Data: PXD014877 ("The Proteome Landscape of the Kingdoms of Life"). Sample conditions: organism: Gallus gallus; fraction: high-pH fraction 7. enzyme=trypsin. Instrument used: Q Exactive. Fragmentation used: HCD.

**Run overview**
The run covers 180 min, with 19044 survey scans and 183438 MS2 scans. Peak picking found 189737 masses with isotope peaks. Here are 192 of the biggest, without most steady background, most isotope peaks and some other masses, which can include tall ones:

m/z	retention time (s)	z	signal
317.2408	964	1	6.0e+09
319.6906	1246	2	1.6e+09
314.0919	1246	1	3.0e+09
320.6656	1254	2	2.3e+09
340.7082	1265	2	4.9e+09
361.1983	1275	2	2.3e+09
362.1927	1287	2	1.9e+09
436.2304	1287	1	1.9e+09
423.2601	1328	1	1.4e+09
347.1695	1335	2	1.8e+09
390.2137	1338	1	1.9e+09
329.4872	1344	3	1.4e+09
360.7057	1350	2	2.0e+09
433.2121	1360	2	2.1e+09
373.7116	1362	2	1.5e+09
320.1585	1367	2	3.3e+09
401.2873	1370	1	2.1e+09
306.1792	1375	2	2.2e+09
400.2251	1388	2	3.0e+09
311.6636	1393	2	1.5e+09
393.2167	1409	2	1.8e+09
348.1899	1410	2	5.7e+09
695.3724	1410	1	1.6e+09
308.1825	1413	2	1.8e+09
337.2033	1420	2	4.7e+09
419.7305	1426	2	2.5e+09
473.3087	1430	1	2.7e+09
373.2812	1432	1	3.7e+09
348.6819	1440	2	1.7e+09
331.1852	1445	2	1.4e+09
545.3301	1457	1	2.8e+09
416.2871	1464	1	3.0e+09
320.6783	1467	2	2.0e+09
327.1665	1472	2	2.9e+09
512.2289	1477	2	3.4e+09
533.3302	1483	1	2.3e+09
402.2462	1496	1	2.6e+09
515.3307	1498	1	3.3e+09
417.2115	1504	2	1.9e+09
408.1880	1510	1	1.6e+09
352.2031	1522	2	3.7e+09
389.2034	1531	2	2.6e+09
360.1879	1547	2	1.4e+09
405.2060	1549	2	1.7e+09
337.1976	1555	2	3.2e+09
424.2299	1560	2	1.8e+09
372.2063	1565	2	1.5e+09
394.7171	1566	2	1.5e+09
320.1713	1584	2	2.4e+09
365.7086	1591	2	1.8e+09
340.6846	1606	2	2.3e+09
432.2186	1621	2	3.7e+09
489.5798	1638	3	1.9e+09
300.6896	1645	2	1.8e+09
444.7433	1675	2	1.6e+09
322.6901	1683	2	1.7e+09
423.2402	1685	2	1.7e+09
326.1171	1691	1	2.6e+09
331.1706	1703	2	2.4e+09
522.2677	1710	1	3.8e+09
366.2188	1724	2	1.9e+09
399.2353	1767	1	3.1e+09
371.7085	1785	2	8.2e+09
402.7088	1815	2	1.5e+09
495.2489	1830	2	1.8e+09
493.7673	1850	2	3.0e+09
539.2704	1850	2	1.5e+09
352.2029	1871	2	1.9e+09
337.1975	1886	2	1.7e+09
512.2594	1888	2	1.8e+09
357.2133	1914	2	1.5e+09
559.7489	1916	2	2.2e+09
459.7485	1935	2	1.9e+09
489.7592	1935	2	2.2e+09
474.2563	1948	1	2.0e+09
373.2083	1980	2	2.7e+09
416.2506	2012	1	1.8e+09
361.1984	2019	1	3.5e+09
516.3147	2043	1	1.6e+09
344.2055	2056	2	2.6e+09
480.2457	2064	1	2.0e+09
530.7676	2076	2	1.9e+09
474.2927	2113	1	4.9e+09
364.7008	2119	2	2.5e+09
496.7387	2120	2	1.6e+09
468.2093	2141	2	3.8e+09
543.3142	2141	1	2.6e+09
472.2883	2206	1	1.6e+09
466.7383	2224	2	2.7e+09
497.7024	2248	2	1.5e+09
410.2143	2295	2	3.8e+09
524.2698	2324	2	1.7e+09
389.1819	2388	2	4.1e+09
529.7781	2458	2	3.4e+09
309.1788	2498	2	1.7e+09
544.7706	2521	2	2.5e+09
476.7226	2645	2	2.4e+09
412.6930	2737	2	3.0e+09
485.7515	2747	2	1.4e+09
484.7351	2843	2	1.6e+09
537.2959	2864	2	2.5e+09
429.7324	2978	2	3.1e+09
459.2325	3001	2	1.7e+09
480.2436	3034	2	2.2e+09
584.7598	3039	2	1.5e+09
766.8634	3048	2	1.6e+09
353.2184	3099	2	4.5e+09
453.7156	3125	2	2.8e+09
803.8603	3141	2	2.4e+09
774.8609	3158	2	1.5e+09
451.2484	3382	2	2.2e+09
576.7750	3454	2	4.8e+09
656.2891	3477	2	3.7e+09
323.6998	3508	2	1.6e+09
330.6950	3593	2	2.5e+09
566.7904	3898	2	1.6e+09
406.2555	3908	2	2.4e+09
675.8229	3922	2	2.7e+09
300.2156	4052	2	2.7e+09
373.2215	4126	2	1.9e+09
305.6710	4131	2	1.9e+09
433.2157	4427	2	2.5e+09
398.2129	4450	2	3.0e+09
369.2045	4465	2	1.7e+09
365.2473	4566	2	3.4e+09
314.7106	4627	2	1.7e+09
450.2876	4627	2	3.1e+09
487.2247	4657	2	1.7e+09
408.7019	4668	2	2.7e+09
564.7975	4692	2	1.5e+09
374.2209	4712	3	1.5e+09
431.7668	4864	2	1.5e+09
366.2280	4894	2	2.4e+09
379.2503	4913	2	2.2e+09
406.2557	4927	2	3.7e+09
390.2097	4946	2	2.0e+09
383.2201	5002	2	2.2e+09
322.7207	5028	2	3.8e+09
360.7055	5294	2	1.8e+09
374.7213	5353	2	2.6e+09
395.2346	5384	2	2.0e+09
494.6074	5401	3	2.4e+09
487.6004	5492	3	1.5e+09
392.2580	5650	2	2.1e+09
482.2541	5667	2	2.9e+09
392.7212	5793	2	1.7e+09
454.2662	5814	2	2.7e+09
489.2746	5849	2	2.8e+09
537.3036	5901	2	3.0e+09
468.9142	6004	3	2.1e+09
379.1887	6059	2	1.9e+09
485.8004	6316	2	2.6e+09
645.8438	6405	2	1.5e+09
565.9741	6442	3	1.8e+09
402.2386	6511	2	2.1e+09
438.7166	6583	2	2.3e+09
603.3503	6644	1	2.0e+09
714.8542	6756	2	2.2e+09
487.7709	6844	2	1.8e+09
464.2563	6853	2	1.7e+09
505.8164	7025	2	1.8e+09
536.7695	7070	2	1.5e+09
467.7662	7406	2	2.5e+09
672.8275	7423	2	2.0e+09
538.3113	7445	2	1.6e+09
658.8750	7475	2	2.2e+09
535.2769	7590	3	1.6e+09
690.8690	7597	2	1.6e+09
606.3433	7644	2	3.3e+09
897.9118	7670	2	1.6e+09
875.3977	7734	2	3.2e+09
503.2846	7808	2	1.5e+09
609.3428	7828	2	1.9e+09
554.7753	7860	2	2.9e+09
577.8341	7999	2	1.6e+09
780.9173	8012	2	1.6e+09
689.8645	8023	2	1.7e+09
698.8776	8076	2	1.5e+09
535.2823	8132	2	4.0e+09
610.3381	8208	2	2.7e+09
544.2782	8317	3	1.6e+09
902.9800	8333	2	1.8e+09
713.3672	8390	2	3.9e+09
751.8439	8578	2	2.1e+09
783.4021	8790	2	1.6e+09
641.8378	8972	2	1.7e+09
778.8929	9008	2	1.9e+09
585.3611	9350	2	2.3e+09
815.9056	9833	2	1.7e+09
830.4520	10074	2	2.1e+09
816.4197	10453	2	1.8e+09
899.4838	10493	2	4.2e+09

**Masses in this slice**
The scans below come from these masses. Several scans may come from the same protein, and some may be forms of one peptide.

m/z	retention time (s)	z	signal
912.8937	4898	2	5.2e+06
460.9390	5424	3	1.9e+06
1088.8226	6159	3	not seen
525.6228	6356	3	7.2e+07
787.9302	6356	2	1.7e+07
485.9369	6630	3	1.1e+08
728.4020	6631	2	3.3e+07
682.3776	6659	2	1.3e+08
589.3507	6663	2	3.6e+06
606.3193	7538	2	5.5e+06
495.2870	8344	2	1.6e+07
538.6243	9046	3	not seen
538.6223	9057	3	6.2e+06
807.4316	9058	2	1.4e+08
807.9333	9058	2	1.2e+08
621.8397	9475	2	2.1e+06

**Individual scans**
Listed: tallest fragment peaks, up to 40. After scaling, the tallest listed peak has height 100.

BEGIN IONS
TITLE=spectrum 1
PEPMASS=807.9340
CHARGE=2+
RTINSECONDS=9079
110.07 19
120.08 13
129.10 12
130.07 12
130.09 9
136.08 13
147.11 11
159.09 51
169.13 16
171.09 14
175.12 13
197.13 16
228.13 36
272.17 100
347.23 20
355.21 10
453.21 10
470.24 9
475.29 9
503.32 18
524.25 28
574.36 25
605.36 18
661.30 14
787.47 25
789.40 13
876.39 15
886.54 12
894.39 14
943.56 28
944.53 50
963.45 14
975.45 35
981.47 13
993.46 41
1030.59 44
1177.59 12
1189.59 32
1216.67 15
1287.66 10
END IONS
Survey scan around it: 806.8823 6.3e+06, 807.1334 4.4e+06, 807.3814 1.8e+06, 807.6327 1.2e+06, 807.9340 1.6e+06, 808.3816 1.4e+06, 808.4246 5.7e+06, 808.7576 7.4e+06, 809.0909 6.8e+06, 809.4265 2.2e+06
Peaks accounted for: 147.11 y1 +K, 475.29 y4 +TLN, 574.36 y5 +V, 944.53 y8 +PC[Carbamidomethyl]I, 1287.66 y11 +EDV, 228.13 b2 +LN, 129.10 y1-H2O, 130.09 y1-NH3
Peptide matches:
  LNVEDVPC[Carbamidomethyl]IVTLNK selected as M+1, probability 0.90
From: Ribosomal RNA-processing protein 42 (EXOSC7, A0A8V0Z0X7)

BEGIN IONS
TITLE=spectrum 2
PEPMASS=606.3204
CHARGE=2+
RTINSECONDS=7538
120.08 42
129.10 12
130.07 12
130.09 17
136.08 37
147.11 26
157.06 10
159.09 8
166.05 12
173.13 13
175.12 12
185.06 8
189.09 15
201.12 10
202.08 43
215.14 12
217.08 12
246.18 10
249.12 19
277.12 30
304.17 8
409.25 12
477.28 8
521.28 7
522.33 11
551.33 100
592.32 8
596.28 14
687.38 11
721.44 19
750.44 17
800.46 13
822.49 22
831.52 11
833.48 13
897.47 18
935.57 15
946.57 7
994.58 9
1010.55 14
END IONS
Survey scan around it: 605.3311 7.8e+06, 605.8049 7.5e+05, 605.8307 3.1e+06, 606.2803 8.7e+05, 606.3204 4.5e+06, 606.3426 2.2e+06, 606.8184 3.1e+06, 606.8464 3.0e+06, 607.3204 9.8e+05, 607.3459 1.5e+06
Peaks accounted for: 147.11 y1 +K, 246.18 y2 +V, 409.25 y3 +Y, 522.33 y4 +L, 750.44 y6 +DI, 897.47 y7 +M[Oxidation], 1010.55 y8 +I, 202.08 b2 +SN, 129.10 y1-H2O, 130.09 y1-NH3, 833.48 y7-CH4SO, 185.06 b2-NH3, 136.08 imm. Y
Peptide matches:
  SNIM[Oxidation]DILYVK, probability 0.99
From: Metal transporter (CNNM4, A0A8V0ZES4)

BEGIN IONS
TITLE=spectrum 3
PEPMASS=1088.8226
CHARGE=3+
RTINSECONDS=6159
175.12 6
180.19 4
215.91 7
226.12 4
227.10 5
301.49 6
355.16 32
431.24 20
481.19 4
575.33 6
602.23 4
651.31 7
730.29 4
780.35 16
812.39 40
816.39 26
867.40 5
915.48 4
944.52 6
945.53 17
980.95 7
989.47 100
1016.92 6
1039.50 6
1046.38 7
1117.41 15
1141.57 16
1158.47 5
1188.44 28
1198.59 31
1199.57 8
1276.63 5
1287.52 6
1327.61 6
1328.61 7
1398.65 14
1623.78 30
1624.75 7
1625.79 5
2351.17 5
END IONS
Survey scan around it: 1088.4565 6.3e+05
Peaks accounted for: no ion series assigned
Peptide matches: none found

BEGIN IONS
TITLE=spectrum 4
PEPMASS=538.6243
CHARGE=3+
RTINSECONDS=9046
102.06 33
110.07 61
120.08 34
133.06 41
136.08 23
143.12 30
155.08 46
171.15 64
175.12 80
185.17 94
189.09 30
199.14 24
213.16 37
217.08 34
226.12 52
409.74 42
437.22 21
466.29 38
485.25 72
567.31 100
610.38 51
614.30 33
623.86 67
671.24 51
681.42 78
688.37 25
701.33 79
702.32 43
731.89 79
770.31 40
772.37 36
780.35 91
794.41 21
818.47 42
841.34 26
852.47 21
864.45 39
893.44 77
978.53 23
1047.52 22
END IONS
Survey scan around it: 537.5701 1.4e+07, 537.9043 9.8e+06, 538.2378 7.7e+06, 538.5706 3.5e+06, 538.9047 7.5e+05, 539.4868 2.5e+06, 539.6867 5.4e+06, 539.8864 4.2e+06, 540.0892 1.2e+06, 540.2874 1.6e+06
Peaks accounted for: 102.06 imm. E
Peptide matches:
  LNVEDVPC[Carbamidomethyl]IVTLNK, probability 0.55
From: Ribosomal RNA-processing protein 42 (EXOSC7, A0A8V0Z0X7), if the peptide is right

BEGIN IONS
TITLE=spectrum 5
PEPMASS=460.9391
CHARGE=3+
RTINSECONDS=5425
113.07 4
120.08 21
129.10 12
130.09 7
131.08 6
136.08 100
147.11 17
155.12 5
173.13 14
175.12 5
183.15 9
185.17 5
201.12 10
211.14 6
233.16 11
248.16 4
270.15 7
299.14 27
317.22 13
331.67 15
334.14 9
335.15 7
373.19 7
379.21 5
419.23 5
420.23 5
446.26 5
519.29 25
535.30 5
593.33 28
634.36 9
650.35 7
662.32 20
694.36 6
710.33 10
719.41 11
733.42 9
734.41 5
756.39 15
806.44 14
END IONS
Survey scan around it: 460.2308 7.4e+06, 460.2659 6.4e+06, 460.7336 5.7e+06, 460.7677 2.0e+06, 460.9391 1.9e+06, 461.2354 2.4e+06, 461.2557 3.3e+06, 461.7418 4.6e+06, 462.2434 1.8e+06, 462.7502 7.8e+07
Peaks accounted for: 147.11 y1 +K, 248.16 y2 +T, 379.21 b4, 535.30 b6 +VG, 129.10 y1-H2O, 130.09 y1-NH3
Peptide matches:
  HGLAVGANTIVVTK selected as M+1, probability 0.85
From: Metal transporter (CNNM4, A0A8V0ZES4)

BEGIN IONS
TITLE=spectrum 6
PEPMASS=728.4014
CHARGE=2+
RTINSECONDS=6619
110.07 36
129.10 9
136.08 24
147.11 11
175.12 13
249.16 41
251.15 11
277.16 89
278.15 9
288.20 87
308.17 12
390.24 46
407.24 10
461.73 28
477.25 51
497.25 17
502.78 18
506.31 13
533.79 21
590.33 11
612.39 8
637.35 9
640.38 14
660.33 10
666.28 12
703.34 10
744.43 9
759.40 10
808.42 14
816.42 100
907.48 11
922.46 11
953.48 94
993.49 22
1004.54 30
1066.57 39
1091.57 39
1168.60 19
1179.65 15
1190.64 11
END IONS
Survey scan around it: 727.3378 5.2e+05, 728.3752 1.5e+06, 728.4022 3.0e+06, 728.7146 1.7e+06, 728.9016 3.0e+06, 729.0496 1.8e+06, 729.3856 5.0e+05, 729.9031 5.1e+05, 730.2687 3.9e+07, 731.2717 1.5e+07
Peaks accounted for: 175.12 y1 +R, 288.20 y2 +L, 660.33 y5 +QED, 759.40 y6 +V, 816.42 y7 +G, 953.48 y8 +H, 477.25 y8++, 1066.57 y9 +I, 533.79 y9++, 1179.65 y10 +I, 590.33 y10++, 277.16 b2 +LY, 390.24 b3 +I, 640.38 b5 +IH, 1168.60 b10, 249.16 a2, 612.39 a5, 251.15 internal IH, 110.07 imm. H, 136.08 imm. Y
Peptide matches:
  LYIIHGVQEDLR, probability 0.99
From: Ribosomal RNA-processing protein 42 (EXOSC7, A0A8V0Z0X7)
Likely co-fragmented peptide: LGHVVMGNNAVSPYQQVIEK, charge 3, m/z 728.38; its peaks: 147.11 y1, 308.17 b3, 407.24 b4, 506.31 b5, 637.35 b6, 744.43 y6, 808.42 b8, 922.46 b9, 993.49 b10, 1004.54 y8, 1091.57 y9, 1190.64 y10

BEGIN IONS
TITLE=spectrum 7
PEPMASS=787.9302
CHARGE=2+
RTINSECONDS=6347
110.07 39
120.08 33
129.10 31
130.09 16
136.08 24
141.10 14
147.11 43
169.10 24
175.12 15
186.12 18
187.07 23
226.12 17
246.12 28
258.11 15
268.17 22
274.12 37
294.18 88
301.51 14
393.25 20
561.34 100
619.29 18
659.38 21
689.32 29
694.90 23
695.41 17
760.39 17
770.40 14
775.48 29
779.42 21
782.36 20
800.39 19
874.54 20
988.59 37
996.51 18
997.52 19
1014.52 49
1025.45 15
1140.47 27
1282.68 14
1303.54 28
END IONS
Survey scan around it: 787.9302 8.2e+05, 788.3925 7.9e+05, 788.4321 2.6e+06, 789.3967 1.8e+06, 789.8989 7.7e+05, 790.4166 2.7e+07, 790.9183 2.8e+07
Peaks accounted for: 147.11 y1 +K, 294.18 y2 +F, 393.25 y3 +V, 561.34 y5 +PA, 775.48 y7 +TL, 874.54 y8 +V, 988.59 y9 +N, 659.38 y12++ +SGK[Carbamidomethyl], 694.90 y13++ +A, 187.07 b2 +GE, 258.11 b3 +A, 800.39 b8, 1014.52 b10 +TL, 129.10 y1-H2O, 130.09 y1-NH3, 996.51 b10-H2O, 779.42 p-NH3++, 141.10 internal PA-CO, 169.10 internal PA, 268.17 internal PAV, 120.08 imm. F, 997.52 b10-H2O iso1
Peptide matches:
  GEASGK[Carbamidomethyl]NVTLPAVFK, probability 0.70
From: Ribosomal protein L4 (RPL4, A0A8V0Z4U8), if the peptide is right

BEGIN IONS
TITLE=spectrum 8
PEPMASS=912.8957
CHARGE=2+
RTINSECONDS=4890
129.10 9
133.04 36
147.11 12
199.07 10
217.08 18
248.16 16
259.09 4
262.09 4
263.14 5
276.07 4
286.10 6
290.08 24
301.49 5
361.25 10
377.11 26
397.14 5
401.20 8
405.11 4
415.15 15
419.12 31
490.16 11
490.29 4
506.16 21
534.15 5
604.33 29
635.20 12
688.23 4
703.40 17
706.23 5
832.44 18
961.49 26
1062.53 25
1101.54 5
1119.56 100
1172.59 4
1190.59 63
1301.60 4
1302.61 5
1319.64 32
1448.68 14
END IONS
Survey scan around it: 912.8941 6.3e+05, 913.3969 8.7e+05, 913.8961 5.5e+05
Peaks accounted for: 147.11 y1 +K, 248.16 y2 +T, 361.25 y3 +L, 490.29 y4 +E, 604.33 y5 +N, 703.40 y6 +V, 832.44 y7 +E, 961.49 y8 +E, 1062.53 y9 +T, 1119.56 y10 +G, 1190.59 y11 +A, 1319.64 y12 +E, 1448.68 y13 +E, 217.08 b2 +TD, 377.11 b3 +C[Carbamidomethyl], 506.16 b4 +E, 635.20 b5 +E, 706.23 b6 +A, 129.10 y1-H2O, 1101.54 y10-H2O, 1172.59 y11-H2O, 1302.61 y12-NH3, 199.07 b2-H2O, 688.23 b6-H2O, 259.09 internal EE, 262.09 internal C[Carbamidomethyl]E-CO, 276.07 internal DC[Carbamidomethyl], 290.08 internal C[Carbamidomethyl]E, 405.11 internal DC[Carbamidomethyl]E, 419.12 internal C[Carbamidomethyl]EE, 490.16 internal C[Carbamidomethyl]EEA, 534.15 internal DC[Carbamidomethyl]EE, 133.04 imm. C(cam)
Peptide matches:
  TDC[Carbamidomethyl]EEAGTEEVNELTK, probability 0.99
From: Adenylate cyclase type 9 (ADCY9, Q9DGG6)

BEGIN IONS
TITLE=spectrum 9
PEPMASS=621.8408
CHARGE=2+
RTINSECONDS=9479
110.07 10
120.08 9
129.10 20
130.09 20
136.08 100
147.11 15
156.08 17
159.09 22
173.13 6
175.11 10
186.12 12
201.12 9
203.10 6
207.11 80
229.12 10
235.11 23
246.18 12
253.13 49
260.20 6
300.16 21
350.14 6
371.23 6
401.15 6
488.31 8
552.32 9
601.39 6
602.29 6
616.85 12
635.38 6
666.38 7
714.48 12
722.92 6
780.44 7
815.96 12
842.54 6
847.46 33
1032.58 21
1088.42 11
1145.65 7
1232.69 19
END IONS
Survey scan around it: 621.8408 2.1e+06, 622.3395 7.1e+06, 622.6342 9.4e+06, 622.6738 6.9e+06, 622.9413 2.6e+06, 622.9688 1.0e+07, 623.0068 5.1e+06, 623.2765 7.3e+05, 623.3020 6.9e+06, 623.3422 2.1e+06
Peaks accounted for: 147.11 y1 +K, 260.20 y2 +L, 488.31 y4 +EV, 601.39 y5 +L, 714.48 y6 +L, 129.10 y1-H2O, 130.09 y1-NH3
Peptide matches:
  [Gln->pyro-Glu]-QEKC[Carbamidomethyl]LLEVLK, probability 0.45
  [Gln->pyro-Glu]-QEKC[Carbamidomethyl]ILEVLK, probability 0.45
From: RNA-directed DNA polymerase (VITISV_022527, A5C960, Vitis vinifera)

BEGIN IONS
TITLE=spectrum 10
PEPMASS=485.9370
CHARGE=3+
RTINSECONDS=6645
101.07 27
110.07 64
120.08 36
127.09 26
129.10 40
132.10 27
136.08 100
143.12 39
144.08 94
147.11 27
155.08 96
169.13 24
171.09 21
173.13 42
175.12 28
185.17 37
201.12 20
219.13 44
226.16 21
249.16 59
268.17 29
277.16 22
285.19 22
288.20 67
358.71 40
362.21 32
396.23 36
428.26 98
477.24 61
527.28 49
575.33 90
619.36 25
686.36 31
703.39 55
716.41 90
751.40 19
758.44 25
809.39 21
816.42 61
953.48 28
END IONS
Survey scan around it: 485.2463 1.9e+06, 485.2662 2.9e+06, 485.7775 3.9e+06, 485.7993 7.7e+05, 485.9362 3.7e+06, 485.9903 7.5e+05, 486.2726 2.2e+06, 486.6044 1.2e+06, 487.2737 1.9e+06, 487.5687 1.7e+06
Same neutral mass as scan 6, at another charge and at about the same time. Shared peaks include that scan's b2, y1, y2, y7, y8 and y8++.
Peaks accounted for: 175.12 y1 +R, 288.20 y2 +L, 816.42 y7, 953.48 y8 +H, 477.24 y8++, 277.16 b2 +LY, 249.16 a2, 101.07 imm. Q, 110.07 imm. H, 136.08 imm. Y
Peptide matches:
  LYIIHGVQEDLR, probability 0.99
From: Ribosomal RNA-processing protein 42 (EXOSC7, A0A8V0Z0X7)

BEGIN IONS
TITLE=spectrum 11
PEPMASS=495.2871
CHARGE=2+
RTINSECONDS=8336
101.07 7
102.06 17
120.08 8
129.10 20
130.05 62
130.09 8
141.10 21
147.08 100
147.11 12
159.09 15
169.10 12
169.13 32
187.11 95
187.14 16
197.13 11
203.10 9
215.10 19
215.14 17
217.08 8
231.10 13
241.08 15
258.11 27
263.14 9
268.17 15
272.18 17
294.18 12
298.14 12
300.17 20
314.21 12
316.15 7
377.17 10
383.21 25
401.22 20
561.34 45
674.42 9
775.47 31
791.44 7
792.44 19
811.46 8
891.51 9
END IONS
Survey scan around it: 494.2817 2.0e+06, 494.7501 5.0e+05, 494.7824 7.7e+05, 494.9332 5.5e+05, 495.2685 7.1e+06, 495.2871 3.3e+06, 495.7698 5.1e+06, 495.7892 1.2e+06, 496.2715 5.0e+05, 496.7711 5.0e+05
Peaks accounted for: 147.11 y1 +K, 294.18 y2 +F, 561.34 y5 +PAV, 674.42 y6 +L, 775.47 y7 +T, 215.10 b2 +N[Deamidated]V, 316.15 b3 +T, 129.10 y1-H2O, 130.09 y1-NH3, 298.14 b3-H2O, 187.11 a2, 268.17 internal PAV, 314.21 internal VTL, 120.08 imm. F
Peptide matches:
  N[Deamidated]VTLPAVFK, probability 0.98
From: Ribosomal protein L4 (RPL4, A0A8V0Z4U8)

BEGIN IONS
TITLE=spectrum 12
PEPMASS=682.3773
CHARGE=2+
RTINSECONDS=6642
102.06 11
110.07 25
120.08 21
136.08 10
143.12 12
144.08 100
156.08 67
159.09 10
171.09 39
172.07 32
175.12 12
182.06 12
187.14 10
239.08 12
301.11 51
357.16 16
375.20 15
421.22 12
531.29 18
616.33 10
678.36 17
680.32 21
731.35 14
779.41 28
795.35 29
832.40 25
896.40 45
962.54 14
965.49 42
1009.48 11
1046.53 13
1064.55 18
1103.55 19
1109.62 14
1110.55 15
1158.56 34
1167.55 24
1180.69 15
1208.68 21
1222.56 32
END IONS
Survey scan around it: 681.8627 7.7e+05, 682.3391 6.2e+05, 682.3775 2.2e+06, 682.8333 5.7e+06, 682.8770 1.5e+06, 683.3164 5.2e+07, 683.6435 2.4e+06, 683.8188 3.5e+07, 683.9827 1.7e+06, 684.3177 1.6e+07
Peaks accounted for: 156.08 y1 +H, 962.54 b9, 1109.62 b10 +F, 1208.68 b11 +V, 1064.55 y9-H2O, 1180.69 a11, 110.07 imm. H, 120.08 imm. F
Peptide matches:
  APIRPDVVNFVH, probability 0.50
From: Ribosomal protein L4 (RPL4, A0A8V0Z4U8), if the peptide is right

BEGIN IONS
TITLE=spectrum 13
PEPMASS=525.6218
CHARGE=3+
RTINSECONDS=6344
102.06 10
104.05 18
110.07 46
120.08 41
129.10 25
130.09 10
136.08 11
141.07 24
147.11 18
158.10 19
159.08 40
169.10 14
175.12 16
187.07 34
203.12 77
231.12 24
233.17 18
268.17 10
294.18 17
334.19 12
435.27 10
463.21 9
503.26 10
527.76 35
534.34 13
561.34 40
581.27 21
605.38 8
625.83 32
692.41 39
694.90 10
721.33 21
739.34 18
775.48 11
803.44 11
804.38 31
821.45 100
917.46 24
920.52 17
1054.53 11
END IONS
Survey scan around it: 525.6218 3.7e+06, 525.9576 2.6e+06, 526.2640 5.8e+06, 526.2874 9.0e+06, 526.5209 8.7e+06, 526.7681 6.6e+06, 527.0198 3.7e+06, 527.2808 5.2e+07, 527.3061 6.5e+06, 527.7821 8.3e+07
Peaks accounted for: 147.11 y1 +K, 294.18 y2 +F, 561.34 y5 +PAV, 775.48 y7 +TL, 694.90 y13++, 187.07 b2 +GE, 129.10 y1-H2O, 130.09 y1-NH3, 159.08 a2, 268.17 internal PAV, 102.06 imm. E, 120.08 imm. F
Peptide matches:
  GEASGK[Carbamidomethyl]NVTLPAVFK, probability 0.35
From: Ribosomal protein L4 (RPL4, A0A8V0Z4U8), if the peptide is right

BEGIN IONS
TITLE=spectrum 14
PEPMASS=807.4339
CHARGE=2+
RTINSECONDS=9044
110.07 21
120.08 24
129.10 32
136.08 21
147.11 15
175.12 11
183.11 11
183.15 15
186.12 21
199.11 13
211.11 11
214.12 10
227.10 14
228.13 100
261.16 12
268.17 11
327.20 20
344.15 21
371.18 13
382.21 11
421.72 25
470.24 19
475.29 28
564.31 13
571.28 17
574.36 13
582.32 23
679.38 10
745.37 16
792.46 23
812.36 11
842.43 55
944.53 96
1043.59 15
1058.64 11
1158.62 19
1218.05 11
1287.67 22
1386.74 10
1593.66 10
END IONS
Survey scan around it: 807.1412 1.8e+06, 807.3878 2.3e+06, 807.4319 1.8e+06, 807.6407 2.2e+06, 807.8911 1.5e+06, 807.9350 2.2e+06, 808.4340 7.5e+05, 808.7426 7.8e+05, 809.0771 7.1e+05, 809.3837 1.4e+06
Peaks accounted for: 147.11 y1 +K, 261.16 y2 +N, 475.29 y4 +TL, 574.36 y5 +V, 944.53 y8 +PC[Carbamidomethyl]I, 1043.59 y9 +V, 1158.62 y10 +D, 1287.67 y11 +E, 1386.74 y12 +V, 228.13 b2 +LN, 327.20 b3 +V, 571.28 b5 +ED, 129.10 y1-H2O, 211.11 b2-NH3, 186.12 internal NV-CO, 214.12 internal NV, 344.15 internal VED, 371.18 internal PC[Carbamidomethyl]I, 470.24 internal VPC[Carbamidomethyl]I
Peptide matches:
  LNVEDVPC[Carbamidomethyl]IVTLNK, probability 0.99
From: Ribosomal RNA-processing protein 42 (EXOSC7, A0A8V0Z0X7)

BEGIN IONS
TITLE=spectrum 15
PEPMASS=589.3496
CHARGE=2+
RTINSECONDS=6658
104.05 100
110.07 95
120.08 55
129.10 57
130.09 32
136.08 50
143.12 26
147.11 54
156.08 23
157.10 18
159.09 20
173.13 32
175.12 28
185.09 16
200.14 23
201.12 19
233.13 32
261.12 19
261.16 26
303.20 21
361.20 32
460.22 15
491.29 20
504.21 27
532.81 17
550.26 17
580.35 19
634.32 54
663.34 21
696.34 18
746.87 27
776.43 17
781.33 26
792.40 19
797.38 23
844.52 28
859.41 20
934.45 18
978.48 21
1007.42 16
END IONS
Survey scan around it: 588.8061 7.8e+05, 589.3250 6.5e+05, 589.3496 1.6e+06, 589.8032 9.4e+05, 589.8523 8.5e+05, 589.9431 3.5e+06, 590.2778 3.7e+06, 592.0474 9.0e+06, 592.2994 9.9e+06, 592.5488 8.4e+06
Peaks accounted for: 147.11 y1 +K, 303.20 y3 +GV, 844.52 y8, 491.29 y9++ +H, 550.26 b5, 663.34 b6 +I, 776.43 b7 +L, 129.10 y1-H2O, 130.09 y1-NH3, 580.35 p-H2O++, 110.07 imm. H
Peptide matches:
  [Delta:H(2)C(2)]-LGHTDILVGVK, probability 0.30
From: Ribosomal RNA-processing protein 42 (EXOSC7, A0A8V0Z0X7), if the peptide is right

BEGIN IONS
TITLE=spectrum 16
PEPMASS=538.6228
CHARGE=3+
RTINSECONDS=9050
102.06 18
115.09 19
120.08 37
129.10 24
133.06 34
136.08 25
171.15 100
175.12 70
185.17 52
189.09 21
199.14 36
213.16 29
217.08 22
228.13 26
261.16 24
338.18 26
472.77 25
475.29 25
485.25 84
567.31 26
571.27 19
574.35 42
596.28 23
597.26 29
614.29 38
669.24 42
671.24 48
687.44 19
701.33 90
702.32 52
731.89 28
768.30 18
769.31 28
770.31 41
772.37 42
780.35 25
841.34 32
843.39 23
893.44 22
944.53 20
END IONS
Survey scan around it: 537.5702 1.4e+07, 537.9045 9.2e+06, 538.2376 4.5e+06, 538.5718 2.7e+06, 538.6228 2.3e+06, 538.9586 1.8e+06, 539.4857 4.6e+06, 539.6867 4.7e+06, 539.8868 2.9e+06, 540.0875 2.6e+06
Same neutral mass as scan 14, in a different charge state and at about the same time. Recurring here: scan 14's b2, b5, y2, y4, y5 and y8.
Peaks accounted for: 261.16 y2 +NK, 475.29 y4 +TL, 574.35 y5 +V, 687.44 y6 +I, 944.53 y8 +PC[Carbamidomethyl], 472.77 y8++, 228.13 b2 +LN, 571.27 b5 +VED, 129.10 y1-H2O, 102.06 imm. E
Peptide matches:
  LNVEDVPC[Carbamidomethyl]IVTLNK, probability 0.90
From: Ribosomal RNA-processing protein 42 (EXOSC7, A0A8V0Z0X7)

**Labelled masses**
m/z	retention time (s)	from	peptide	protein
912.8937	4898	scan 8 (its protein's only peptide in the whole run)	TDC[Carbamidomethyl]EEAGTEEVNELTK	ADCY9 (rests on one peptide)
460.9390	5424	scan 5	HGLAVGANTIVVTK selected as M+1	CNNM4
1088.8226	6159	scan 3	unknown	-
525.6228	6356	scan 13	GEASGK[Carbamidomethyl]NVTLPAVFK (only a guess)	RPL4, if the peptide is right
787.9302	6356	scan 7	GEASGK[Carbamidomethyl]NVTLPAVFK (uncertain)	RPL4, if the peptide is right
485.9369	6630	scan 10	LYIIHGVQEDLR	EXOSC7
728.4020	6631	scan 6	LYIIHGVQEDLR	EXOSC7
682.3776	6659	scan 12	APIRPDVVNFVH (uncertain)	RPL4, if the peptide is right
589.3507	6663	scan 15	[Delta:H(2)C(2)]-LGHTDILVGVK (only a guess)	EXOSC7, if the peptide is right
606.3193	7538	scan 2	SNIM[Oxidation]DILYVK	CNNM4
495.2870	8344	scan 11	N[Deamidated]VTLPAVFK	RPL4
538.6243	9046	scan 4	LNVEDVPC[Carbamidomethyl]IVTLNK (uncertain)	EXOSC7, if the peptide is right
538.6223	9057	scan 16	LNVEDVPC[Carbamidomethyl]IVTLNK	EXOSC7
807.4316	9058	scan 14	LNVEDVPC[Carbamidomethyl]IVTLNK	EXOSC7
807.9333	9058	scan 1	LNVEDVPC[Carbamidomethyl]IVTLNK selected as M+1	EXOSC7
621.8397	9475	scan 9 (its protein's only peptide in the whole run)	[Gln->pyro-Glu]-QEKC[Carbamidomethyl]LLEVLK (I or L uncertain)	RNA-directed DNA polymerase (A5C960) (rests on one peptide)

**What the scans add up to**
- Scans 1, 6, 10, 14 and 16: 2 peptides of Ribosomal RNA-processing protein 42 (EXOSC7, A0A8V0Z0X7). These scans cover residues 12-23 and 235-248 of its 334 residues. Scans 4 and 15 may belong here too.
- Scans 2 and 5: 2 peptides of Metal transporter (CNNM4, A0A8V0ZES4). These scans cover residues 307-320 and 429-438 of its 795 residues.